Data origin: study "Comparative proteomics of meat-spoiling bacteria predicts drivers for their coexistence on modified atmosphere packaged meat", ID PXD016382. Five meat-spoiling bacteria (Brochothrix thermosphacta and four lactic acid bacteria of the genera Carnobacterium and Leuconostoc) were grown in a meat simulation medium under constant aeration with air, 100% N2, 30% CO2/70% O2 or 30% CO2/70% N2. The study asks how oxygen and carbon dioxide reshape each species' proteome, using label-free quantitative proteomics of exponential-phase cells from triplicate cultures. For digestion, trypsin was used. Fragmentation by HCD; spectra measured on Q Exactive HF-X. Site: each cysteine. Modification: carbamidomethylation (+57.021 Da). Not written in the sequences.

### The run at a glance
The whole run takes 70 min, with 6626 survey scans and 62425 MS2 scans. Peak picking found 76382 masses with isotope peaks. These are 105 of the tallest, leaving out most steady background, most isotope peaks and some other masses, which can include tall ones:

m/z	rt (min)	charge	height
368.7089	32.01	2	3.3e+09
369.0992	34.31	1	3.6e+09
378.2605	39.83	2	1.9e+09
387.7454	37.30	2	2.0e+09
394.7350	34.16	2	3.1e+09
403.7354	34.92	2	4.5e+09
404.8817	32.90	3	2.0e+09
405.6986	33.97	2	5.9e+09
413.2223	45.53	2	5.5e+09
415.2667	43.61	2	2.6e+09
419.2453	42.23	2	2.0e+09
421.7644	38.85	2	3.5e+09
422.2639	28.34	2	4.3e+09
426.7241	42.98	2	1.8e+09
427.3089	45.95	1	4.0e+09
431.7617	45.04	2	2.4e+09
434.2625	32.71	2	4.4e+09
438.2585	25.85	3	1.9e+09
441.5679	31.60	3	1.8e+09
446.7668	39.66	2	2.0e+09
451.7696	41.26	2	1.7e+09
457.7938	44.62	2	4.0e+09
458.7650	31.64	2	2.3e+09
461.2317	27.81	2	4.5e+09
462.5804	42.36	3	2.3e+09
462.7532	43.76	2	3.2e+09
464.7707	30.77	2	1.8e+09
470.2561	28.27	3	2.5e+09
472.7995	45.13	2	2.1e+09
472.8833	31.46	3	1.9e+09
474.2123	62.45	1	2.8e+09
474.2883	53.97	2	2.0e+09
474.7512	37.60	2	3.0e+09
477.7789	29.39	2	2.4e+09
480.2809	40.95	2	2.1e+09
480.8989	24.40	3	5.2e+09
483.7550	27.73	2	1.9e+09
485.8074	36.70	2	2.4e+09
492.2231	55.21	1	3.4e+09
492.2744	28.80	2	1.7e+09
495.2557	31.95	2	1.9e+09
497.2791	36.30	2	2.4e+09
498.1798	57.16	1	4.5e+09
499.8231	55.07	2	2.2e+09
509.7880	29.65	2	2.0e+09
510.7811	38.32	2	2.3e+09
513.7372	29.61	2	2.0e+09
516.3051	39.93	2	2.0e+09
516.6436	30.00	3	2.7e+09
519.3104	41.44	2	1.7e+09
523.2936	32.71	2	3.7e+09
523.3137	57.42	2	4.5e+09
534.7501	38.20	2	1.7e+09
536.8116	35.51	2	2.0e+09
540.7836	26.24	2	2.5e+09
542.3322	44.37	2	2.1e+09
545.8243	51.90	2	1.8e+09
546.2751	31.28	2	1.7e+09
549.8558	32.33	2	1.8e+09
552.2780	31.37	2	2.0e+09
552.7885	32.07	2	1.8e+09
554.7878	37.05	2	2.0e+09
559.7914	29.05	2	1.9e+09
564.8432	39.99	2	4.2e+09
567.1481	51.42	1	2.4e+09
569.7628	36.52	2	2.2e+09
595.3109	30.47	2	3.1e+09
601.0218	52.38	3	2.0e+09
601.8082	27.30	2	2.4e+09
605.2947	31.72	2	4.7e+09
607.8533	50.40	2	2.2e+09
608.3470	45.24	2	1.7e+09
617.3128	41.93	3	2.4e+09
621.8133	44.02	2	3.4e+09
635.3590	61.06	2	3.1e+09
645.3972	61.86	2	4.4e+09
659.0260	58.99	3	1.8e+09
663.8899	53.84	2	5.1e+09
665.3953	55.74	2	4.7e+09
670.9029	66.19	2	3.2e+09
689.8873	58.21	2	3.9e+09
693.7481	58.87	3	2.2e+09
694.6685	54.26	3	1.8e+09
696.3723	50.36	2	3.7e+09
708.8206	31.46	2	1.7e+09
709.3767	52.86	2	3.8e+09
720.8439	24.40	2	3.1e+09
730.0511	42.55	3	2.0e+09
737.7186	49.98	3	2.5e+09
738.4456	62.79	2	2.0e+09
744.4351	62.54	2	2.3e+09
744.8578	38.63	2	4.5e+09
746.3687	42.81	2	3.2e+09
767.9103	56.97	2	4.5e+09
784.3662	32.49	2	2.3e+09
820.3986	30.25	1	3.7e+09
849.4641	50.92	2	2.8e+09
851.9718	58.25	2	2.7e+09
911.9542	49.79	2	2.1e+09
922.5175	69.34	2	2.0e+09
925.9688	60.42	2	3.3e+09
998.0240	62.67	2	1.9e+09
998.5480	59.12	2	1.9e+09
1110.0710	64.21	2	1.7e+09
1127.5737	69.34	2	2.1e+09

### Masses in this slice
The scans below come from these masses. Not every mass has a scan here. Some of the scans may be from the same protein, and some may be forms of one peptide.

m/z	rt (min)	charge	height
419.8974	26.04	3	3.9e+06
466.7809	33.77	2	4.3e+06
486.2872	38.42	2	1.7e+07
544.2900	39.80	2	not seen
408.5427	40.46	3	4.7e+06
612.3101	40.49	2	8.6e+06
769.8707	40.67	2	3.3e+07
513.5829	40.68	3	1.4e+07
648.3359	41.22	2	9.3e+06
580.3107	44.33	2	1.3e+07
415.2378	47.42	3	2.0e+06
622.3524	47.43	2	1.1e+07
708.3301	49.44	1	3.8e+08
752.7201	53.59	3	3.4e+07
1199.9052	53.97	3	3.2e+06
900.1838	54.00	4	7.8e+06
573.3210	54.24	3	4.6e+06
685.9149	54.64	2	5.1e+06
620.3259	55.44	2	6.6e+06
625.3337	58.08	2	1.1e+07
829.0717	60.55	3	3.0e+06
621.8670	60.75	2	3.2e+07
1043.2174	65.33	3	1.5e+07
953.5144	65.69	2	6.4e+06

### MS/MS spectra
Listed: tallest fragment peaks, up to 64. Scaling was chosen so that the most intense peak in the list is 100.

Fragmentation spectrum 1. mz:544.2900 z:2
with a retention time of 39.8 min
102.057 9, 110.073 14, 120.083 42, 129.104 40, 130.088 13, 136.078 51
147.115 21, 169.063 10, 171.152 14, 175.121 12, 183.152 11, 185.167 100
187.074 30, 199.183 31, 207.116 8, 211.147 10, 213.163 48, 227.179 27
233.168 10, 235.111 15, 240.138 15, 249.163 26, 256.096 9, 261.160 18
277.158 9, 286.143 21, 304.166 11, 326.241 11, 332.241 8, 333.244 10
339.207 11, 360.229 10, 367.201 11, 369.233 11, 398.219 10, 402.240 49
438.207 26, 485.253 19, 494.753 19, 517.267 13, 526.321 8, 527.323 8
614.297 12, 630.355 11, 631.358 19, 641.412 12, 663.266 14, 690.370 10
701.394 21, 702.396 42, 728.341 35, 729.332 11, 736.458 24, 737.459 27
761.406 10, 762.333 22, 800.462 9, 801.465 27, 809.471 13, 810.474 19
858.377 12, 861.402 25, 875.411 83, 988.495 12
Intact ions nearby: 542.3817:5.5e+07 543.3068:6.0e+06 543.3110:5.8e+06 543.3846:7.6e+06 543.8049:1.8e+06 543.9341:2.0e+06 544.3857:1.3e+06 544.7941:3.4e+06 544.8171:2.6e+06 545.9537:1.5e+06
Interpretation: LLVVEDDER
P(correct): 0.90
Source protein: Response regulator transcription factor (RAK27_10185, A0AAW9K3F2)
Peaks accounted for:
| m/z | ion |
|---|---|
| 102.06 | imm. E |
| 175.12 | y1 |
| 199.18 | a2 |
| 227.18 | b2 |
| 304.17 | y2 |
| 663.27 | y5 |
| 762.33 | y6 |
| 861.40 | y7 |

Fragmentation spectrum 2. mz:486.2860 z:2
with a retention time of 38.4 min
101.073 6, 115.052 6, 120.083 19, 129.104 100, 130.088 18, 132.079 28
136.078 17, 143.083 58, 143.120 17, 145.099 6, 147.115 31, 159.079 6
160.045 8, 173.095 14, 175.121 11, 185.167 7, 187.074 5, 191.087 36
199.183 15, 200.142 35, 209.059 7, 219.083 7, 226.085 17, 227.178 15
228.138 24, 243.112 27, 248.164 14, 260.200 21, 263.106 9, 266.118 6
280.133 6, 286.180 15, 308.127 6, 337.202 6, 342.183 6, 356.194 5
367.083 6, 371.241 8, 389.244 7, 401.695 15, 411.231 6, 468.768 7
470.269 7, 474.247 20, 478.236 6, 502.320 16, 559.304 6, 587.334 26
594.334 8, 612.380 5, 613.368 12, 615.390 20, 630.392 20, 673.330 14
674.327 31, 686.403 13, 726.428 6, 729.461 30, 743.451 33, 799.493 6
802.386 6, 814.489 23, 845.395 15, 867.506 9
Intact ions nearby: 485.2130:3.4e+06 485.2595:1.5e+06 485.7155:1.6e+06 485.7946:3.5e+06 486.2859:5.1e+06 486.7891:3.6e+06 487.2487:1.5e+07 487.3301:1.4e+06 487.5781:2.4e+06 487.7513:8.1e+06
Interpretation: NQVQIEIK
P(correct): 0.99
Source protein: Diguanylate cyclase (RAK27_11110, A0AAW9K4U4)
Peaks accounted for:
| m/z | ion |
|---|---|
| 101.07 | imm. Q |
| 129.10 | y1-H2O |
| 130.09 | y1-NH3 |
| 147.12 | y1 |
| 226.09 | b2-NH3 |
| 243.11 | b2 |
| 260.20 | y2 |
| 342.18 | b3 |
| 389.24 | y3 |
| 612.38 | y5-H2O |
| 613.37 | y5-NH3 |
| 630.39 | y5 |
| 729.46 | y6 |

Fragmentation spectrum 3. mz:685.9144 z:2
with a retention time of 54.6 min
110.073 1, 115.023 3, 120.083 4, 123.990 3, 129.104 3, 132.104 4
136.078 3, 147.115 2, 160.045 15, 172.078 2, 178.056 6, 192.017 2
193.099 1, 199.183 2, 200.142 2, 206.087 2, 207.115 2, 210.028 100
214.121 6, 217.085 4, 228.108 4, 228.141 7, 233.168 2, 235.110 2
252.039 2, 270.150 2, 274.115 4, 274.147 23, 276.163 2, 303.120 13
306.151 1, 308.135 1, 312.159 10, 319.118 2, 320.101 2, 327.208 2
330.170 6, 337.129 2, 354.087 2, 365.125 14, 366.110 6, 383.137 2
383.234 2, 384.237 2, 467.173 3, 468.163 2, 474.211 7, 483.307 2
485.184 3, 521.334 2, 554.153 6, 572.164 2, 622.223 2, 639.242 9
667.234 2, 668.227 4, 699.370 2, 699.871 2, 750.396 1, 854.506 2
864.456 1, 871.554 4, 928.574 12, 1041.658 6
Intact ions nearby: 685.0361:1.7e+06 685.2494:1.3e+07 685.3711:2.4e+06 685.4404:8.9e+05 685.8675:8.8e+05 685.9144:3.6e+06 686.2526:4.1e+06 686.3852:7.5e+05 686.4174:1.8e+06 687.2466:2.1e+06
Interpretation: DTIIGPLWSLKK
P(correct): 0.90
Source protein: TIGR01212 family radical SAM protein (RAK27_15315, A0AAW9K720)
Peaks accounted for:
| m/z | ion |
|---|---|
| 129.10 | y1-H2O |
| 147.12 | y1 |
| 217.09 | b2 |
| 312.16 | b3-H2O |
| 330.17 | b3 |
| 521.33 | y9²⁺ |
| 871.55 | y7 |
| 928.57 | y8 |
| 1041.66 | y9 |

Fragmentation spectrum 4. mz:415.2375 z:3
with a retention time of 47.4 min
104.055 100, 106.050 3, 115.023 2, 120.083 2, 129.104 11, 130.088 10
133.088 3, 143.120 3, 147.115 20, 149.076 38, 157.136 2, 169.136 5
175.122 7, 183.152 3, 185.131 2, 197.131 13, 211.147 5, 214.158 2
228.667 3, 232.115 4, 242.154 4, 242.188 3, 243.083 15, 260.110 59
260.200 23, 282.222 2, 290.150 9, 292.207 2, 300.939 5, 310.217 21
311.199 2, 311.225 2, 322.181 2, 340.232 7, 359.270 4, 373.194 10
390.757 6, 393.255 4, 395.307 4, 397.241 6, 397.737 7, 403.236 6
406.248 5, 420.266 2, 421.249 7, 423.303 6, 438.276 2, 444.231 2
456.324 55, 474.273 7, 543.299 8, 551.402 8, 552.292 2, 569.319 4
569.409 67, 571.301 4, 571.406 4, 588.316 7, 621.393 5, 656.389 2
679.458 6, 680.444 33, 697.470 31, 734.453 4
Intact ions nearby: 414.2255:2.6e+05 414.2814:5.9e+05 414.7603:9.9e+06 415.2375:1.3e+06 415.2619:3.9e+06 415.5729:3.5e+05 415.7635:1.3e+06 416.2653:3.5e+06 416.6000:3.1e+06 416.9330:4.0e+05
Interpretation: KWEVLNAIDR
P(correct): 0.90
Source protein: TIGR01212 family radical SAM protein (RAK27_15315, A0AAW9K720)
Peaks accounted for:
| m/z | ion |
|---|---|
| 175.12 | y1 |
| 290.15 | y2 |
| 403.24 | y3 |
| 444.23 | b3 |
| 474.27 | y4 |
| 543.30 | b4 |
| 588.32 | y5 |
| 656.39 | b5 |
Probably co-isolated: MQLPVIK (2+, m/z 414.76): y1 147.12, b2 260.11, y2 260.20, y3 359.27, b3 373.19, y4 456.32, b5 569.32, y5 569.41, y6 697.47

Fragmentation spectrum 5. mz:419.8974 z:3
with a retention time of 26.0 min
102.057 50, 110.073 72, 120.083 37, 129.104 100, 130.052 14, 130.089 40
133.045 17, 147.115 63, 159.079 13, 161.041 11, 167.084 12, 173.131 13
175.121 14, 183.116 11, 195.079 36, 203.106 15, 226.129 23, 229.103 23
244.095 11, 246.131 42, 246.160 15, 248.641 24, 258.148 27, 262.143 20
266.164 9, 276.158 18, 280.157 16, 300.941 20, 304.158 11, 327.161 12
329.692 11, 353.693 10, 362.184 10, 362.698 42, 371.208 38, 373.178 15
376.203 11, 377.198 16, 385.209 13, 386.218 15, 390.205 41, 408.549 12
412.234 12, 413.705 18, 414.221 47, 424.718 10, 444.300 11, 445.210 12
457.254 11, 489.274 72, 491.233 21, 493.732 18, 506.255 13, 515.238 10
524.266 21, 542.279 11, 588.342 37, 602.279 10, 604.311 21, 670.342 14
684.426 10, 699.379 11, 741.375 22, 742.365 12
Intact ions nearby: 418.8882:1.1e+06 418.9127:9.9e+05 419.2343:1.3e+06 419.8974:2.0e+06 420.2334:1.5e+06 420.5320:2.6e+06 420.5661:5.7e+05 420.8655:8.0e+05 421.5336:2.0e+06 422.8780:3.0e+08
Interpretation: HKFEQVVNEK
P(correct): 0.99
Source protein: TIGR01212 family radical SAM protein (RAK27_15315, A0AAW9K720)
Peaks accounted for:
| m/z | ion |
|---|---|
| 102.06 | imm. E |
| 110.07 | imm. H |
| 120.08 | imm. F |
| 129.10 | y1-H2O |
| 130.09 | y1-NH3 |
| 147.12 | y1 |
| 258.15 | y2-H2O |
| 266.16 | b2 |
| 276.16 | y2 |
| 327.16 | b5-NH3²⁺ |
| 373.18 | y3-NH3 |
| 376.20 | b6-H2O²⁺ |
| 385.21 | b6²⁺ |
| 390.21 | y3 |
| 414.22 | prec-NH3³⁺ |
| 489.27 | y4 |
| 524.27 | b4-H2O |
| 542.28 | b4 |
| 588.34 | y5 |
| 670.34 | b5 |
| 699.38 | y6-NH3 |

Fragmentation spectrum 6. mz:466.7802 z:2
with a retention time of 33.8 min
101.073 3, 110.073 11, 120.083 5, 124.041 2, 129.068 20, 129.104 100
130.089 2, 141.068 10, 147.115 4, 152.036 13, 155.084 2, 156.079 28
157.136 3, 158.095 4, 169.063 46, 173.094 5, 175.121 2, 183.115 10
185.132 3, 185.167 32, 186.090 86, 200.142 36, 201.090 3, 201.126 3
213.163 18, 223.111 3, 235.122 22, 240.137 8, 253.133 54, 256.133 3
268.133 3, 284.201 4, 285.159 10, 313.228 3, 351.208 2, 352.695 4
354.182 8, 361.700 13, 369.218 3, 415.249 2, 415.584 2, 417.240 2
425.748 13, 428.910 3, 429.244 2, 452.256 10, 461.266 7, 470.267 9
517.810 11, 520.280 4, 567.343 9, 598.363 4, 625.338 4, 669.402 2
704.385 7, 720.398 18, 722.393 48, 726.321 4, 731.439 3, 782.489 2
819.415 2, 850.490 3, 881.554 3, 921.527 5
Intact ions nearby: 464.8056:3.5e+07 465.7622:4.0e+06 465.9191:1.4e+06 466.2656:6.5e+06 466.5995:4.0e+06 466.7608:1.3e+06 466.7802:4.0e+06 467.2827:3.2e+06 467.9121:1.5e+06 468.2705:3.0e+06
Interpretation: VISITNSAK
P(correct): 0.90
Source protein: MurR/RpiR family transcriptional regulator (RAK27_12180, A0AAW9K837)
Peaks accounted for:
| m/z | ion |
|---|---|
| 129.10 | y1-H2O |
| 130.09 | y1-NH3 |
| 147.12 | y1 |
| 185.17 | a2 |
| 200.14 | y2-H2O |
| 201.13 | y2-NH3 |
| 213.16 | b2 |
| 520.28 | y5 |
| 720.40 | y7 |

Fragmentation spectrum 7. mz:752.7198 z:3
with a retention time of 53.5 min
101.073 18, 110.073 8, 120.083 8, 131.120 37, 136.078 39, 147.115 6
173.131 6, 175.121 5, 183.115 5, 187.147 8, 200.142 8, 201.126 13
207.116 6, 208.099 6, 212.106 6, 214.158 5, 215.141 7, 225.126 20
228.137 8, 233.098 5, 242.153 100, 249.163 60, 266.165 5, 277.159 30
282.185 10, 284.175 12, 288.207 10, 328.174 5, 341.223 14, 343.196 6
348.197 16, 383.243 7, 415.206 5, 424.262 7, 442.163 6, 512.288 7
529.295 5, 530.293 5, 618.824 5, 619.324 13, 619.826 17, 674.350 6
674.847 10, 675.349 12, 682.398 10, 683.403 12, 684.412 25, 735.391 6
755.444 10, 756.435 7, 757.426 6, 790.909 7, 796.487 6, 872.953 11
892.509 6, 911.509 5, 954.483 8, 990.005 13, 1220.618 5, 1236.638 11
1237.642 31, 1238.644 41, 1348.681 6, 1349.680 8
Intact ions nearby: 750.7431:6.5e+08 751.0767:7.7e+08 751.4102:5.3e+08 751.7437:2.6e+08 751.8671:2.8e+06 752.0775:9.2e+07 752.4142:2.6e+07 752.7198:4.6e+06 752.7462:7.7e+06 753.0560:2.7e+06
Interpretation: YIAYFQNFTNTHAPVAELR isolated at M+1
P(correct): 0.99
Source protein: TIGR01212 family radical SAM protein (RAK27_15315, A0AAW9K720)
Peaks accounted for:
| m/z | ion |
|---|---|
| 101.07 | imm. Q |
| 110.07 | imm. H |
| 120.08 | imm. F |
| 136.08 | imm. Y |
| 175.12 | y1 |
| 249.16 | a2 |
| 277.16 | b2 |
| 288.21 | y2 |
| 348.20 | b3 |
| 684.41 | y6 |
| 735.39 | y13²⁺ |
| 755.44 | y7 |
| 790.91 | y14-NH3²⁺ |
| 872.95 | y15²⁺ |
| 892.51 | y8 |
| 954.48 | y16²⁺ |
| 990.01 | y17²⁺ |

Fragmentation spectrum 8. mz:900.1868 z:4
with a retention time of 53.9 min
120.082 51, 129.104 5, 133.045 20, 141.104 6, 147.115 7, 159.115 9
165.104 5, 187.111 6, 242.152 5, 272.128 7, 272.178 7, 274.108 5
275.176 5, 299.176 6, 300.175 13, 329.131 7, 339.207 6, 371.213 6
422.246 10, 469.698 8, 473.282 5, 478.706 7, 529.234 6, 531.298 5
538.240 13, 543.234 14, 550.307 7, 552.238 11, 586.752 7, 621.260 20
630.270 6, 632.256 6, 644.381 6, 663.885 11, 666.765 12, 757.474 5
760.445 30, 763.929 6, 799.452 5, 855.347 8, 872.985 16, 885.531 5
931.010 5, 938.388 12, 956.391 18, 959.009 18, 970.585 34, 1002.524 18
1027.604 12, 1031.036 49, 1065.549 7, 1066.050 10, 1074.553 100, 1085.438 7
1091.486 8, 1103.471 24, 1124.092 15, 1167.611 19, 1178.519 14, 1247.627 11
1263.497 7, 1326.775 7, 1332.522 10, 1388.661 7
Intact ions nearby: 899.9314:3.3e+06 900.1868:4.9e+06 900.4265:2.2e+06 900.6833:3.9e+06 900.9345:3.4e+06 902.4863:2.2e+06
Interpretation: DGTVAHGGCTFCSVSGSGDFAGDRIDPLPIQFQK isolated at M+1
P(correct): 0.99
Source protein: TIGR01212 family radical SAM protein (RAK27_15315, A0AAW9K720)
Peaks accounted for:
| m/z | ion |
|---|---|
| 120.08 | imm. F |
| 129.10 | y1-H2O |
| 133.05 | imm. C(cam) |
| 147.12 | y1 |
| 159.12 | SV-CO internal |
| 187.11 | SV internal |
| 242.15 | IQ internal |
| 274.11 | b3 |
| 275.18 | y2 |
| 339.21 | PIQ internal |
| 422.25 | y3 |
| 469.70 | b10-H2O²⁺ |
| 478.71 | b10²⁺ |
| 543.23 | b11-H2O²⁺ |
| 550.31 | y4 |
| 552.24 | b11²⁺ |
| 632.26 | b12²⁺ |
| 666.77 | b13-H2O²⁺ |
| 760.45 | y6 |
| 763.93 | y13²⁺ |
| 799.45 | y14²⁺ |
| 855.35 | b9 |
| 872.99 | y15²⁺ |
| 938.39 | b10-H2O |
| 956.39 | b10 |
| 959.01 | y17²⁺ |
| 970.59 | y8 |
| 1002.52 | y18²⁺ |
| 1031.04 | y19²⁺ |
| 1065.55 | y20-H2O²⁺ |
| 1066.05 | y20-NH3²⁺ |
| 1074.55 | y20²⁺ |
| 1103.47 | b11 |
| 1124.09 | y21²⁺ |
| 1167.61 | y22²⁺ |
| 1247.63 | y23²⁺ |
| 1263.50 | b12 |
| 1332.52 | b13-H2O |

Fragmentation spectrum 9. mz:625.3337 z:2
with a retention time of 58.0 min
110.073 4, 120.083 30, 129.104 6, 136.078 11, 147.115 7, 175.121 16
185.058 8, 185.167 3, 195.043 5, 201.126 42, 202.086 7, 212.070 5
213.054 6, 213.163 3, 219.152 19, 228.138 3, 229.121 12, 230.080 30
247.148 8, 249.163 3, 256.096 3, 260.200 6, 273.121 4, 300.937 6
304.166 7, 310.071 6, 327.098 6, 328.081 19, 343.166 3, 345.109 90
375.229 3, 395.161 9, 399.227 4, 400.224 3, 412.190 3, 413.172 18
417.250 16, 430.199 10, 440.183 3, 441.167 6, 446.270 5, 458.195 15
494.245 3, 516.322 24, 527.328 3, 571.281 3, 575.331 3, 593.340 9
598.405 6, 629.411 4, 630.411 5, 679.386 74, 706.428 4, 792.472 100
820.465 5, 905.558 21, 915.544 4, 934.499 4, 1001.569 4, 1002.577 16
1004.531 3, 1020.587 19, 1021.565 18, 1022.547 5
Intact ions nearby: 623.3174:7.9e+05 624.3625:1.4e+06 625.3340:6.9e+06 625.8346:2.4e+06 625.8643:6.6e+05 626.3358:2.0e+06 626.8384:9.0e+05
Interpretation: DNDILYVLER
P(correct): 0.99
Source protein: Diguanylate cyclase (RAK27_11110, A0AAW9K4U4)
Peaks accounted for:
| m/z | ion |
|---|---|
| 136.08 | imm. Y |
| 175.12 | y1 |
| 185.17 | VL-CO internal |
| 201.13 | DI-CO internal |
| 202.09 | a2 |
| 212.07 | b2-H2O |
| 213.05 | b2-NH3 |
| 213.16 | VL internal |
| 229.12 | DI internal |
| 230.08 | b2 |
| 304.17 | y2 |
| 327.10 | b3-H2O |
| 328.08 | b3-NH3 |
| 343.17 | NDI internal |
| 345.11 | b3 |
| 400.22 | y3-NH3 |
| 417.25 | y3 |
| 430.20 | a4 |
| 440.18 | b4-H2O |
| 441.17 | b4-NH3 |
| 458.20 | b4 |
| 516.32 | y4 |
| 571.28 | b5 |
| 679.39 | y5 |
| 792.47 | y6 |
| 905.56 | y7 |
| 1002.58 | y8-H2O |
| 1020.59 | y8 |

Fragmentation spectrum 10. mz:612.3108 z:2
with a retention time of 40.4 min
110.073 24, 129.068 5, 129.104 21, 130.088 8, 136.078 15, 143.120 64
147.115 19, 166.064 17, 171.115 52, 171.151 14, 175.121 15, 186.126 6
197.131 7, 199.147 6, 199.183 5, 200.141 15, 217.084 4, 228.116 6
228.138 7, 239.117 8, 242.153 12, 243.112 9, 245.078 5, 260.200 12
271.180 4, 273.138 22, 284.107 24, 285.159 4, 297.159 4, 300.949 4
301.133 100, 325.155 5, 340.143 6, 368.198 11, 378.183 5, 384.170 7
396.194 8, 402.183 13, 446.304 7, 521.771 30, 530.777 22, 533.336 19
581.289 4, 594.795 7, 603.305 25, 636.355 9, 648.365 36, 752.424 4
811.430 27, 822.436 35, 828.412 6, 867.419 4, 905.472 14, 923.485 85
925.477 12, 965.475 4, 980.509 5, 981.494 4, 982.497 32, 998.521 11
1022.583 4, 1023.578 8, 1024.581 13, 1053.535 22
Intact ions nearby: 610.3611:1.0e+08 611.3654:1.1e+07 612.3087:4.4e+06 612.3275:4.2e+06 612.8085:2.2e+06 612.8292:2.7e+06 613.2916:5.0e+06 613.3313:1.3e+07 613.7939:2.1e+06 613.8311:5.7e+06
Interpretation: YHTWNYALR
P(correct): 0.99
Source protein: TIGR01212 family radical SAM protein (RAK27_15315, A0AAW9K720)
Peaks accounted for:
| m/z | ion |
|---|---|
| 110.07 | imm. H |
| 136.08 | imm. Y |
| 175.12 | y1 |
| 239.12 | HT internal |
| 271.18 | y2-NH3 |
| 273.14 | a2 |
| 301.13 | b2 |
| 384.17 | b3-H2O |
| 402.18 | b3 |
| 521.77 | y8-H2O²⁺ |
| 530.78 | y8²⁺ |
| 603.31 | prec-H2O²⁺ |
| 636.36 | y5 |
| 822.44 | y6 |
| 905.47 | y7-H2O |
| 923.49 | y7 |

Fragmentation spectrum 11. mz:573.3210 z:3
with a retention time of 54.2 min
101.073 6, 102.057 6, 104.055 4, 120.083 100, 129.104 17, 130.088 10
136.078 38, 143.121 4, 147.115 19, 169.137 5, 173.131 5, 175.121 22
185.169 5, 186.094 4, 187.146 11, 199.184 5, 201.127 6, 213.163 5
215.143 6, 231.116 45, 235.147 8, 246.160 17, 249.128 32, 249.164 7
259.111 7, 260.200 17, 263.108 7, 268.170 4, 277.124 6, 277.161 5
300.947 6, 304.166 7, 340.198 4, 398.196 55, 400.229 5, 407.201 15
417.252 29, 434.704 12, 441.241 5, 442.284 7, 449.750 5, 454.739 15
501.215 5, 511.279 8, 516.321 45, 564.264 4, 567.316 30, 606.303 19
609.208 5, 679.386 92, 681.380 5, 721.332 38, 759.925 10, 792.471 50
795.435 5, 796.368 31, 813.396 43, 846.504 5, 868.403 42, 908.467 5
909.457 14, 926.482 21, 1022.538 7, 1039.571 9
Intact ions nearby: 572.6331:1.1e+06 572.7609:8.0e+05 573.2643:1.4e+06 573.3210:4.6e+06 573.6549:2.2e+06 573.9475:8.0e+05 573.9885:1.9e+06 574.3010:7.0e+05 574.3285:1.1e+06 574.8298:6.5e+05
Against scan 9, this peptide measures about 468.29 Da heavier. The peaks in common include scan 9's y1, y2, y3, y4, y5 and y6. Moved by the same mass: scan 9's b3 to 813.40 (b7 here), b4 to 926.48 (b8 here), b5 to 1039.57 (b9 here).
Interpretation: QAIRDNDILYVLER
P(correct): 0.99
Source protein: Diguanylate cyclase (RAK27_11110, A0AAW9K4U4)
Peaks accounted for:
| m/z | ion |
|---|---|
| 101.07 | a1 |
| 102.06 | imm. E |
| 136.08 | imm. Y |
| 175.12 | y1 |
| 185.17 | VL-CO internal |
| 213.16 | VL internal |
| 249.16 | LY-CO internal |
| 277.16 | LY internal |
| 304.17 | y2 |
| 340.20 | y5²⁺ |
| 398.20 | b7-H2O²⁺ |
| 400.23 | y3-NH3 |
| 407.20 | b7²⁺ |
| 417.25 | y3 |
| 454.74 | b8-H2O²⁺ |
| 501.22 | RDND internal |
| 511.28 | b9-H2O²⁺ |
| 516.32 | y4 |
| 567.32 | prec-H2O³⁺ |
| 679.39 | y5 |
| 759.93 | y12²⁺ |
| 792.47 | y6 |
| 796.37 | b7-NH3 |
| 813.40 | b7 |
| 908.47 | b8-H2O |
| 909.46 | b8-NH3 |
| 926.48 | b8 |
| 1022.54 | b9-NH3 |
| 1039.57 | b9 |

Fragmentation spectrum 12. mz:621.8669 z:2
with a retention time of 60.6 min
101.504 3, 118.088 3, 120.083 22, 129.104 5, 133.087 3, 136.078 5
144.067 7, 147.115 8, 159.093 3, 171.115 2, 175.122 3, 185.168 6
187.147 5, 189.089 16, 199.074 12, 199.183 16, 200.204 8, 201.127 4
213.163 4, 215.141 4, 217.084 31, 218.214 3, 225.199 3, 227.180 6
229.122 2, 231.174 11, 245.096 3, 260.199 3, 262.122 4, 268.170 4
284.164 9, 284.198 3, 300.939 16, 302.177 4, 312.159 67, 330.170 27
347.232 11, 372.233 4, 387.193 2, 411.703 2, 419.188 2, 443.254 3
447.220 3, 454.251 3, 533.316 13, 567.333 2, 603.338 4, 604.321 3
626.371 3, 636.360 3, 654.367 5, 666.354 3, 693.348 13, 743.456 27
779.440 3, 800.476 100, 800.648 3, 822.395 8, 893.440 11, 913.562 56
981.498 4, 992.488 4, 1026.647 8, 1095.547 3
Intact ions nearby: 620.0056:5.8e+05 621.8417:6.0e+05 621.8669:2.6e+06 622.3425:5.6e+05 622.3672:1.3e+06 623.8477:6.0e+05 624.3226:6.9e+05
Against scan 3, the neutral mass is about 128.10 Da lighter. The peaks in common include scan 3's b2, b3 and y1. Shifted by that mass: scan 3's y7 to 743.46 (y6 here), y8 to 800.48 (y7 here), y9 to 913.56 (y8 here).
Interpretation: DTIIGPLWSLK
P(correct): 0.99
Source protein: TIGR01212 family radical SAM protein (RAK27_15315, A0AAW9K720)
Peaks accounted for:
| m/z | ion |
|---|---|
| 129.10 | y1-H2O |
| 147.12 | y1 |
| 159.09 | imm. W |
| 171.12 | IG internal |
| 187.15 | TI-CO internal |
| 189.09 | a2 |
| 199.07 | b2-H2O |
| 199.18 | II-CO internal |
| 201.13 | SL internal |
| 215.14 | TI internal |
| 217.08 | b2 |
| 227.18 | II internal |
| 260.20 | y2 |
| 268.17 | IGP internal |
| 284.20 | IIG internal |
| 302.18 | a3 |
| 312.16 | b3-H2O |
| 330.17 | b3 |
| 347.23 | y3 |
| 372.23 | y6²⁺ |
| 443.25 | b4 |
| 454.25 | GPLW internal |
| 533.32 | y4 |
| 743.46 | y6 |
| 800.48 | y7 |
| 913.56 | y8 |
| 1026.65 | y9 |

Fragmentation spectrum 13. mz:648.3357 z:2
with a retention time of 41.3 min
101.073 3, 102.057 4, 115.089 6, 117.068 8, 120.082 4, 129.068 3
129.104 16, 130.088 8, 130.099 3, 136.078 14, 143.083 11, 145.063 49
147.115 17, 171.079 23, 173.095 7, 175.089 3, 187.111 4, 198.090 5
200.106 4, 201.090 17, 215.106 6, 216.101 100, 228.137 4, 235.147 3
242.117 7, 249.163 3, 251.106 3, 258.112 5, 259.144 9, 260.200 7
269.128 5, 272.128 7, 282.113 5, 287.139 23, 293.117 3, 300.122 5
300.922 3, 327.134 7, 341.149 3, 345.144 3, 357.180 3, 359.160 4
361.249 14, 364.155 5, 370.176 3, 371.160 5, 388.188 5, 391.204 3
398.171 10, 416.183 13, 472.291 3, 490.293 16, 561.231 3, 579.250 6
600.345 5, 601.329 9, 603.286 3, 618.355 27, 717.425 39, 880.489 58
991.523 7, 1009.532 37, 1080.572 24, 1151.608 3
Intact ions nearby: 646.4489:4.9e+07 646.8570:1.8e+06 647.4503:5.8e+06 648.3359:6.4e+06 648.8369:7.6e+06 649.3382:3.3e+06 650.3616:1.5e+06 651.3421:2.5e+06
Interpretation: SGAAEYVQETIK
P(correct): 0.99
Source protein: Diguanylate cyclase (RAK27_11110, A0AAW9K4U4)
Peaks accounted for:
| m/z | ion |
|---|---|
| 101.07 | imm. Q |
| 102.06 | imm. E |
| 115.09 | AA-CO internal |
| 117.07 | a2 |
| 129.07 | GA internal |
| 129.10 | y1-H2O |
| 130.09 | y1-NH3 |
| 136.08 | imm. Y |
| 143.08 | AA internal |
| 145.06 | b2 |
| 147.12 | y1 |
| 173.10 | AE-CO internal |
| 198.09 | b3-H2O |
| 200.11 | GAA internal |
| 201.09 | AE internal |
| 216.10 | b3 |
| 228.14 | VQ internal |
| 258.11 | QE internal |
| 259.14 | a4 |
| 260.20 | y2 |
| 269.13 | b4-H2O |
| 272.13 | AAE internal |
| 287.14 | b4 |
| 293.12 | EY internal |
| 341.15 | QET-H2O internal |
| 357.18 | VQE internal |
| 359.16 | QET internal |
| 361.25 | y3 |
| 364.16 | AEY internal |
| 388.19 | a5 |
| 391.20 | YVQ internal |
| 398.17 | b5-H2O |
| 416.18 | b5 |
| 490.29 | y4 |
| 579.25 | b6 |
| 600.35 | y5-H2O |
| 601.33 | y5-NH3 |
| 618.36 | y5 |
| 717.43 | y6 |
| 880.49 | y7 |
| 991.52 | y8-H2O |
| 1009.53 | y8 |
| 1080.57 | y9 |
| 1151.61 | y10 |

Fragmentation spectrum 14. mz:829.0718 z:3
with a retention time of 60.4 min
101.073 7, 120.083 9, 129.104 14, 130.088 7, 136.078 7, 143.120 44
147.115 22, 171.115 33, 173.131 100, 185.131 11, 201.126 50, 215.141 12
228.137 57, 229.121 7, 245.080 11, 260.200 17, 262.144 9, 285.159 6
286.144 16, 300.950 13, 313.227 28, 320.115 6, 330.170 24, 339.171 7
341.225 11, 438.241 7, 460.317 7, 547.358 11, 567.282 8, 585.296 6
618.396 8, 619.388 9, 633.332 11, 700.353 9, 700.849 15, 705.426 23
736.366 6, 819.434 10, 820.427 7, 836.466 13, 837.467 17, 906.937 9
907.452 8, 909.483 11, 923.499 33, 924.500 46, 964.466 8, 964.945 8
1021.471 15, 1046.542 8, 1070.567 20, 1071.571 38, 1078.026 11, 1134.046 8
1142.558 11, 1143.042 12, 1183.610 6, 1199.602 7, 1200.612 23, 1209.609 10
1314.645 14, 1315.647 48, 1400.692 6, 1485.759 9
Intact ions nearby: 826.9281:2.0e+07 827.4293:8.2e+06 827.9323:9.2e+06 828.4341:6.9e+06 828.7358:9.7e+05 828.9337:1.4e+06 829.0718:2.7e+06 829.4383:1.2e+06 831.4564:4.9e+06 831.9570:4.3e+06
Interpretation: TVELNDTEMEIYHYISGNIDK isolated at M+1
P(correct): 0.99
Source protein: MurR/RpiR family transcriptional regulator (RAK27_12180, A0AAW9K837)
Peaks accounted for:
| m/z | ion |
|---|---|
| 129.10 | y1-H2O |
| 130.09 | y1-NH3 |
| 136.08 | imm. Y |
| 147.12 | y1 |
| 173.13 | a2 |
| 201.13 | b2 |
| 262.14 | y2 |
| 285.16 | GNI internal |
| 330.17 | b3 |
| 633.33 | y6 |
| 906.94 | y15²⁺ |
| 909.48 | y8 |
| 964.47 | y16²⁺ |
| 1021.47 | y17²⁺ |
| 1046.54 | y9 |
| 1078.03 | y18²⁺ |
| 1209.61 | y10 |

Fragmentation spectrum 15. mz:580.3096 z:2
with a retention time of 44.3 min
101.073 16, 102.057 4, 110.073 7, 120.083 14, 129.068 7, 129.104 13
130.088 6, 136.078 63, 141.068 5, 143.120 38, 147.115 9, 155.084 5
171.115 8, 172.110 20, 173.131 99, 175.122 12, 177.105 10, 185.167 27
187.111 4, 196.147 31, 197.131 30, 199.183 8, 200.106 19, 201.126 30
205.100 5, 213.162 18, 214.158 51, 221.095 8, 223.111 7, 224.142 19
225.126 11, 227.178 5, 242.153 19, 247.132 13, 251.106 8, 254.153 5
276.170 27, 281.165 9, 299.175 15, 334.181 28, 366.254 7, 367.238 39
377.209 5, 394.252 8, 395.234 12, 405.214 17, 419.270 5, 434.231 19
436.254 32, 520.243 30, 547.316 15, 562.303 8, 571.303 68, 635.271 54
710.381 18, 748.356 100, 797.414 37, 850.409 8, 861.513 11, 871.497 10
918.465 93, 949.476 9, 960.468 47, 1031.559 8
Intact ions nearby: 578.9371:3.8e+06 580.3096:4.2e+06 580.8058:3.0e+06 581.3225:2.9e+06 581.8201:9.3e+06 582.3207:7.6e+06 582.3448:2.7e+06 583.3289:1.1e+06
Interpretation: QLGILDDETR
P(correct): 0.99
Source protein: Diguanylate cyclase (RAK27_11110, A0AAW9K4U4)
Peaks accounted for:
| m/z | ion |
|---|---|
| 101.07 | a1 |
| 102.06 | imm. E |
| 143.12 | LG-CO internal |
| 171.12 | LG internal |
| 175.12 | y1 |
| 199.18 | IL-CO internal |
| 214.16 | a2 |
| 224.14 | b2-H2O |
| 225.13 | b2-NH3 |
| 227.18 | IL internal |
| 242.15 | b2 |
| 276.17 | y2 |
| 281.17 | b3-H2O |
| 299.18 | b3 |
| 394.25 | b4-H2O |
| 395.23 | b4-NH3 |
| 405.21 | y3 |
| 520.24 | y4 |
| 571.30 | prec-H2O²⁺ |
| 635.27 | y5 |
| 748.36 | y6 |
| 918.47 | y8 |
| 1031.56 | y9 |
Probably co-isolated: SLYSYIGTEK (2+, m/z 580.80): y1 147.12, b2 201.13, y3 377.21, y4 434.23, y5 547.32, y6 710.38, y7 797.41

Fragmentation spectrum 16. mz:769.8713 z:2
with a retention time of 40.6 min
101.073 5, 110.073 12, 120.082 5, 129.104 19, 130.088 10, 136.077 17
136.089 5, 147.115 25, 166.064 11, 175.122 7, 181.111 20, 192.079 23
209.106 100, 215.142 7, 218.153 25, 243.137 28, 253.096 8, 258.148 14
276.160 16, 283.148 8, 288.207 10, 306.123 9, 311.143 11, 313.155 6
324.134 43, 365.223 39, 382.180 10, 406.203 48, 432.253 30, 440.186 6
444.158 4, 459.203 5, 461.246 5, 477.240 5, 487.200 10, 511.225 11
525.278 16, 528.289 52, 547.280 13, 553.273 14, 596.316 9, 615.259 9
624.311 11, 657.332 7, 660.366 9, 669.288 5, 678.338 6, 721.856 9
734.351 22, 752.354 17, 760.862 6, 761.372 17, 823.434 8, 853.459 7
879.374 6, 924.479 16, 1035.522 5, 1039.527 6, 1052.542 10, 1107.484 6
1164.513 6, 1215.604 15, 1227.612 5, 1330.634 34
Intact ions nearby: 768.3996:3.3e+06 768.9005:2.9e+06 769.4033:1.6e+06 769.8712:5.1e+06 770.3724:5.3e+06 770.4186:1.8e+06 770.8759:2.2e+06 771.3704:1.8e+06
Interpretation: AHDYQTYLDGVEK
P(correct): 0.99
Source protein: TIGR01212 family radical SAM protein (RAK27_15315, A0AAW9K720)
Peaks accounted for:
| m/z | ion |
|---|---|
| 101.07 | imm. Q |
| 110.07 | imm. H |
| 129.10 | y1-H2O |
| 130.09 | y1-NH3 |
| 136.08 | imm. Y |
| 147.12 | y1 |
| 181.11 | a2 |
| 209.11 | b2 |
| 253.10 | HD internal |
| 258.15 | y2-H2O |
| 276.16 | y2 |
| 306.12 | b3-H2O |
| 324.13 | b3 |
| 432.25 | y4 |
| 459.20 | a4 |
| 487.20 | b4 |
| 547.28 | y5 |
| 615.26 | b5 |
| 660.37 | y6 |
| 734.35 | y12²⁺ |
| 760.86 | prec-H2O²⁺ |
| 823.43 | y7 |
| 879.37 | b7 |
| 924.48 | y8 |
| 1035.52 | y9-NH3 |
| 1052.54 | y9 |
| 1107.48 | b9 |
| 1164.51 | b10 |
| 1215.60 | y10 |
| 1330.63 | y11 |

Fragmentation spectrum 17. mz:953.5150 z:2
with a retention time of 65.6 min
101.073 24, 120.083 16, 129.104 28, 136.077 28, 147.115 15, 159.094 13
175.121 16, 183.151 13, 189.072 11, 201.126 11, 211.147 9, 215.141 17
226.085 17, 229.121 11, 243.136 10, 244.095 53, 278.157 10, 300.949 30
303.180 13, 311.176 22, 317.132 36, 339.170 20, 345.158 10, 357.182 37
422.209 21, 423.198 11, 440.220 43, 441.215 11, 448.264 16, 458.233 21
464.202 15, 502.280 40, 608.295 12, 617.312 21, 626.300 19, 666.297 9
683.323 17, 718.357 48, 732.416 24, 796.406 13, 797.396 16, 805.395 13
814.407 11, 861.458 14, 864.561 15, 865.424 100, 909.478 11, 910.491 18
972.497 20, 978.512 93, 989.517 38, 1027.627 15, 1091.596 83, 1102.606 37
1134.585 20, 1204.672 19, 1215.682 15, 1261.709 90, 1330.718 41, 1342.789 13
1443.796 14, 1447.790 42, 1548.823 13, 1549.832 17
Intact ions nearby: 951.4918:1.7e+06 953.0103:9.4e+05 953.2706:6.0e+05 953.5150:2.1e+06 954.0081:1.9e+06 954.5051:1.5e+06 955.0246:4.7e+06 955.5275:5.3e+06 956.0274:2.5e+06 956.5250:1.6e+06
Interpretation: ENLTWGLLLFTDQAGAR isolated at M+1
P(correct): 0.99
Source protein: Diguanylate cyclase (RAK27_11110, A0AAW9K4U4)
Peaks accounted for:
| m/z | ion |
|---|---|
| 101.07 | imm. Q |
| 120.08 | imm. F |
| 159.09 | imm. W |
| 175.12 | y1 |
| 215.14 | LT internal |
| 226.09 | b2-H2O |
| 244.10 | b2 |
| 303.18 | y3 |
| 339.17 | b3-H2O |
| 345.16 | TWG internal |
| 357.18 | b3 |
| 440.22 | b4-H2O |
| 458.23 | b4 |
| 502.28 | y5 |
| 617.31 | y6 |
| 626.30 | b5-H2O |
| 683.32 | b6-H2O |
| 718.36 | y7 |
| 796.41 | b7-H2O |
| 797.40 | b7-NH3 |
| 814.41 | b7 |
| 865.42 | y8 |
| 910.49 | b8-NH3 |
| 978.51 | y9 |
| 1091.60 | y10 |
| 1204.67 | y11 |
| 1261.71 | y12 |
| 1447.79 | y13 |
| 1548.82 | y14 |
| 1549.83 | y14 13C |

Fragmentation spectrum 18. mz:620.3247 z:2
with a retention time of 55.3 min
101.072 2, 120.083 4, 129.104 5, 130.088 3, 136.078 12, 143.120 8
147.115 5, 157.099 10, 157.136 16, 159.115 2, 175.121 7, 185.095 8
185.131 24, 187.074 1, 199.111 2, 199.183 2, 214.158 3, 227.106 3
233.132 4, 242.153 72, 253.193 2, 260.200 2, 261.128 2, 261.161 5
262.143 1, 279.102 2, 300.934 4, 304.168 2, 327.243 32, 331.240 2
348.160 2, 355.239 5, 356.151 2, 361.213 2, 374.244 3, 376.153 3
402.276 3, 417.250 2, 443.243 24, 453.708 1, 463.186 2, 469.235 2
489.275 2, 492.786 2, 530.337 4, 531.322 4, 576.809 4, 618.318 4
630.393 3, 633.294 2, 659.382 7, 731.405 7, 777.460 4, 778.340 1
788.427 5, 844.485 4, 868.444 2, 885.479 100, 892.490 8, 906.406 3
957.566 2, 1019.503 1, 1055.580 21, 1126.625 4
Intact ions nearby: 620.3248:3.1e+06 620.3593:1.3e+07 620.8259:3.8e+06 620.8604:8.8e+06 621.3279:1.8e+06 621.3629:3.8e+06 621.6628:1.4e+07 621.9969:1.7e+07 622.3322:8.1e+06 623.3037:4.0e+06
Interpretation: SPYDFVEAAIK
P(correct): 0.99
Source protein: Diguanylate cyclase (RAK27_11110, A0AAW9K4U4)
Peaks accounted for:
| m/z | ion |
|---|---|
| 120.08 | imm. F |
| 129.10 | y1-H2O |
| 130.09 | y1-NH3 |
| 136.08 | imm. Y |
| 147.12 | y1 |
| 157.10 | a2 |
| 185.10 | b2 |
| 260.20 | y2 |
| 331.24 | y3 |
| 348.16 | b3 |
| 402.28 | y4 |
| 463.19 | b4 |
| 531.32 | y5 |
| 576.81 | y10²⁺ |
| 630.39 | y6 |
| 777.46 | y7 |
| 892.49 | y8 |

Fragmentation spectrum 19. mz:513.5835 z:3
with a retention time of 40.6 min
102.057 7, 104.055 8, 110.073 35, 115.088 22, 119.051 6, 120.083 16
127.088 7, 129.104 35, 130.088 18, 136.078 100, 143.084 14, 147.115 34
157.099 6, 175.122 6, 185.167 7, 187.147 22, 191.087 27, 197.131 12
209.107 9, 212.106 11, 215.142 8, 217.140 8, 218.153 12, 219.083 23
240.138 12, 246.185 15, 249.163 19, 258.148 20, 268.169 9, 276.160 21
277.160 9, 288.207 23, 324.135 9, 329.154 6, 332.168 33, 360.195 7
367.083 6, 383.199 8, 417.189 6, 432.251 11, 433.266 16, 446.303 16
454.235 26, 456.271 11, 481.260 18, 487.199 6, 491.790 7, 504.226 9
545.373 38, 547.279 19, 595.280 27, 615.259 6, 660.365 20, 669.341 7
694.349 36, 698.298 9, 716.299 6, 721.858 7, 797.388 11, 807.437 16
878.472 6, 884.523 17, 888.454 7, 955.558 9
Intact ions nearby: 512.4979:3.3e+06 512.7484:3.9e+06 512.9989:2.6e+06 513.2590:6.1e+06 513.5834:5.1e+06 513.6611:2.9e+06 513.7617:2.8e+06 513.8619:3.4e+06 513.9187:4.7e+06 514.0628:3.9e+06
The same neutral mass as scan 16, in a different charge state and at about the same time. The peaks in common include that scan's b3, b4, b5, y1, y2, y4, y5 and y6.
Interpretation: AHDYQTYLDGVEK
P(correct): 0.99
Source protein: TIGR01212 family radical SAM protein (RAK27_15315, A0AAW9K720)
Peaks accounted for:
| m/z | ion |
|---|---|
| 102.06 | imm. E |
| 110.07 | imm. H |
| 129.10 | y1-H2O |
| 130.09 | y1-NH3 |
| 136.08 | imm. Y |
| 147.12 | y1 |
| 209.11 | b2 |
| 258.15 | y2-H2O |
| 276.16 | y2 |
| 324.14 | b3 |
| 432.25 | y4 |
| 454.24 | y8-NH3²⁺ |
| 487.20 | b4 |
| 547.28 | y5 |
| 615.26 | b5 |
| 660.37 | y6 |
| 698.30 | b6-H2O |
Probably co-isolated: M[+15.9949]AIVGFDEK (2+, m/z 513.26): b2 219.08, b3 332.17, y5 595.28, y6 694.35, y7 807.44, y8 878.47

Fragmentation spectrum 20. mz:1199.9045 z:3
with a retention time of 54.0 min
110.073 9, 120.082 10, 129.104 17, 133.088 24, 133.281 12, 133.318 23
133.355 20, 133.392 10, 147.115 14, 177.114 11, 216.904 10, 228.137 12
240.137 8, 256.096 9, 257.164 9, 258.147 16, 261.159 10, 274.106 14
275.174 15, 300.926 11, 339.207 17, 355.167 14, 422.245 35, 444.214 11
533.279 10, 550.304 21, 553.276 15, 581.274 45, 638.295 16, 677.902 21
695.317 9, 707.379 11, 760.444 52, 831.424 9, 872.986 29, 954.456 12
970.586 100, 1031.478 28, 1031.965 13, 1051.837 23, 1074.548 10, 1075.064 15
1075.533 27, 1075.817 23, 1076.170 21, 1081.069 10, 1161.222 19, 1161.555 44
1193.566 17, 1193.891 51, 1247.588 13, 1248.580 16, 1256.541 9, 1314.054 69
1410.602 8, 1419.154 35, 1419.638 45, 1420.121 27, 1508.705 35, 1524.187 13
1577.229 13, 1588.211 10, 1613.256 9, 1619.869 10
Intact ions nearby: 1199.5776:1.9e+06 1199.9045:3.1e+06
Interpretation: DGTVAHGGCTFCSVSGSGDFAGDRIDPLPIQFQK isolated at M+1
P(correct): 0.90
Source protein: TIGR01212 family radical SAM protein (RAK27_15315, A0AAW9K720)
Peaks accounted for:
| m/z | ion |
|---|---|
| 110.07 | imm. H |
| 120.08 | imm. F |
| 129.10 | y1-H2O |
| 147.12 | y1 |
| 256.10 | b3-H2O |
| 257.16 | y2-H2O |
| 258.15 | y2-NH3 |
| 274.11 | b3 |
| 275.17 | y2 |
| 339.21 | PIQ internal |
| 355.17 | b4-H2O |
| 422.25 | y3 |
| 444.21 | b5 |
| 533.28 | y4-NH3 |
| 550.30 | y4 |
| 553.28 | a6 |
| 581.27 | b6 |
| 638.30 | b7 |
| 677.90 | y11²⁺ |
| 695.32 | b8 |
| 760.44 | y6 |
| 872.99 | y15²⁺ |
| 970.59 | y8 |
| 1074.55 | y20²⁺ |
| 1161.22 | y33³⁺ |
| 1161.56 | y33³⁺ 13C |
| 1193.57 | prec-H2O³⁺ |
| 1193.89 | prec-NH3³⁺ |
| 1256.54 | b25²⁺ |
| 1314.05 | b26²⁺ |
| 1410.60 | b28-NH3²⁺ |
| 1419.15 | b28²⁺ |
| 1508.71 | y28²⁺ |
| 1524.19 | b30²⁺ |
| 1577.23 | y29²⁺ |
| 1588.21 | b31²⁺ |

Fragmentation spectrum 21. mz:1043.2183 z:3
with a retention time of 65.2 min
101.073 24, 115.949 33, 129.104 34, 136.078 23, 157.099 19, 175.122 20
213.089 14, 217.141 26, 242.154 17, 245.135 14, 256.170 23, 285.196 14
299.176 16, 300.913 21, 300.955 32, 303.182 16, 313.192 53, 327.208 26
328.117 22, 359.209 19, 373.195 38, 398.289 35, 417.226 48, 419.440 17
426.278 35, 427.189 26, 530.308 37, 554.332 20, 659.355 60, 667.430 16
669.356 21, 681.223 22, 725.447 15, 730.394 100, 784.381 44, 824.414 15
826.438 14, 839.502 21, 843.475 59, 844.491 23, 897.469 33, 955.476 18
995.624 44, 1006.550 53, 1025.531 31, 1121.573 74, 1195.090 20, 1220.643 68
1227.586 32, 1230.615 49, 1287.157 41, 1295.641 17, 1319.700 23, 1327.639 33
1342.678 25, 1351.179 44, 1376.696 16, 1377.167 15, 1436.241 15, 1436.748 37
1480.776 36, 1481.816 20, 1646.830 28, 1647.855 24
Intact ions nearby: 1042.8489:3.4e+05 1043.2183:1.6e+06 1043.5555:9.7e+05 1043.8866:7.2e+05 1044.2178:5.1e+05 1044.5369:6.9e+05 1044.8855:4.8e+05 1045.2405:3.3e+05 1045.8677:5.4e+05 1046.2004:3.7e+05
Interpretation: GVVGIQIATRPDCLPDDVVDYLAELNQR isolated at M+1
P(correct): 0.99
Source protein: TIGR01212 family radical SAM protein (RAK27_15315, A0AAW9K720)
Peaks accounted for:
| m/z | ion |
|---|---|
| 101.07 | imm. Q |
| 129.10 | a2 |
| 136.08 | imm. Y |
| 157.10 | b2 |
| 175.12 | y1 |
| 213.09 | PD internal |
| 242.15 | IQ internal |
| 256.17 | b3 |
| 285.20 | a4 |
| 299.18 | GIQ internal |
| 303.18 | y2 |
| 313.19 | b4 |
| 328.12 | PDD internal |
| 417.23 | y3 |
| 426.28 | b5 |
| 427.19 | PDDV internal |
| 530.31 | y4 |
| 554.33 | b6 |
| 659.36 | y5 |
| 667.43 | b7 |
| 730.39 | y6 |
| 839.50 | b9 |
| 843.48 | y7 |
| 995.62 | b10 |
| 1006.55 | y8 |
| 1121.57 | y9 |
| 1195.09 | y20²⁺ |
| 1220.64 | y10 |
| 1230.62 | y21²⁺ |
| 1287.16 | y22²⁺ |
| 1319.70 | y11 |
| 1342.68 | y23-NH3²⁺ |
| 1351.18 | y23²⁺ |
| 1436.24 | y25²⁺ |
| 1436.75 | y25²⁺ 13C |
| 1646.83 | y14 |

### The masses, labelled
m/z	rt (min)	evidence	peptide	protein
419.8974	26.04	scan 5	HKFEQVVNEK	TIGR01212 family radical SAM protein (A0AAW9K720)
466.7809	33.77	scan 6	VISITNSAK	MurR/RpiR family transcriptional regulator (A0AAW9K837)
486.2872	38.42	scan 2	NQVQIEIK	Diguanylate cyclase (A0AAW9K4U4)
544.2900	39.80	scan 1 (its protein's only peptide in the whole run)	LLVVEDDER	Response regulator transcription factor (A0AAW9K3F2) (rests on one peptide)
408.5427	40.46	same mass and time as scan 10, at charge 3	YHTWNYALR	TIGR01212 family radical SAM protein (A0AAW9K720)
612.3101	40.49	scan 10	YHTWNYALR	TIGR01212 family radical SAM protein (A0AAW9K720)
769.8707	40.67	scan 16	AHDYQTYLDGVEK	TIGR01212 family radical SAM protein (A0AAW9K720)
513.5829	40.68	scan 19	AHDYQTYLDGVEK	TIGR01212 family radical SAM protein (A0AAW9K720)
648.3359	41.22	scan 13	SGAAEYVQETIK	Diguanylate cyclase (A0AAW9K4U4)
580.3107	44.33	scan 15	QLGILDDETR	Diguanylate cyclase (A0AAW9K4U4)
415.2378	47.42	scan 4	KWEVLNAIDR	TIGR01212 family radical SAM protein (A0AAW9K720)
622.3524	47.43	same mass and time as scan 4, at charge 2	KWEVLNAIDR	TIGR01212 family radical SAM protein (A0AAW9K720)
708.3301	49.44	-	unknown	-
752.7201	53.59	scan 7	YIAYFQNFTNTHAPVAELR isolated at M+1	TIGR01212 family radical SAM protein (A0AAW9K720)
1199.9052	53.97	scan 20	DGTVAHGGCTFCSVSGSGDFAGDRIDPLPIQFQK isolated at M+1	TIGR01212 family radical SAM protein (A0AAW9K720)
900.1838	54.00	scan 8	DGTVAHGGCTFCSVSGSGDFAGDRIDPLPIQFQK isolated at M+1	TIGR01212 family radical SAM protein (A0AAW9K720)
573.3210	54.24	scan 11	QAIRDNDILYVLER	Diguanylate cyclase (A0AAW9K4U4)
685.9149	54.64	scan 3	DTIIGPLWSLKK	TIGR01212 family radical SAM protein (A0AAW9K720)
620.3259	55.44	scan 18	SPYDFVEAAIK	Diguanylate cyclase (A0AAW9K4U4)
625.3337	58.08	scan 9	DNDILYVLER	Diguanylate cyclase (A0AAW9K4U4)
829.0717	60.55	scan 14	TVELNDTEMEIYHYISGNIDK isolated at M+1	MurR/RpiR family transcriptional regulator (A0AAW9K837)
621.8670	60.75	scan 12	DTIIGPLWSLK	TIGR01212 family radical SAM protein (A0AAW9K720)
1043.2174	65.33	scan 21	GVVGIQIATRPDCLPDDVVDYLAELNQR isolated at M+1	TIGR01212 family radical SAM protein (A0AAW9K720)
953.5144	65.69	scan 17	ENLTWGLLLFTDQAGAR isolated at M+1	Diguanylate cyclase (A0AAW9K4U4)

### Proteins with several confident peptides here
- Scans 2, 9, 11, 13, 15, 17 and 18: 7 peptides of Diguanylate cyclase (RAK27_11110, A0AAW9K4U4). These scans cover residues 125-134, 194-224 and 245-275 of its 281 residues.
- Scans 3, 4, 5, 7, 8, 10, 12, 16, 19, 20 and 21: 9 peptides of TIGR01212 family radical SAM protein (RAK27_15315, A0AAW9K720). These scans cover residues 14-22, 44-77, 92-148, 171-183 and 280-300 of its 318 residues.
- Scans 6 and 14: 2 peptides of MurR/RpiR family transcriptional regulator (RAK27_12180, A0AAW9K837). These scans cover residues 7-27 and 191-199 of its 257 residues.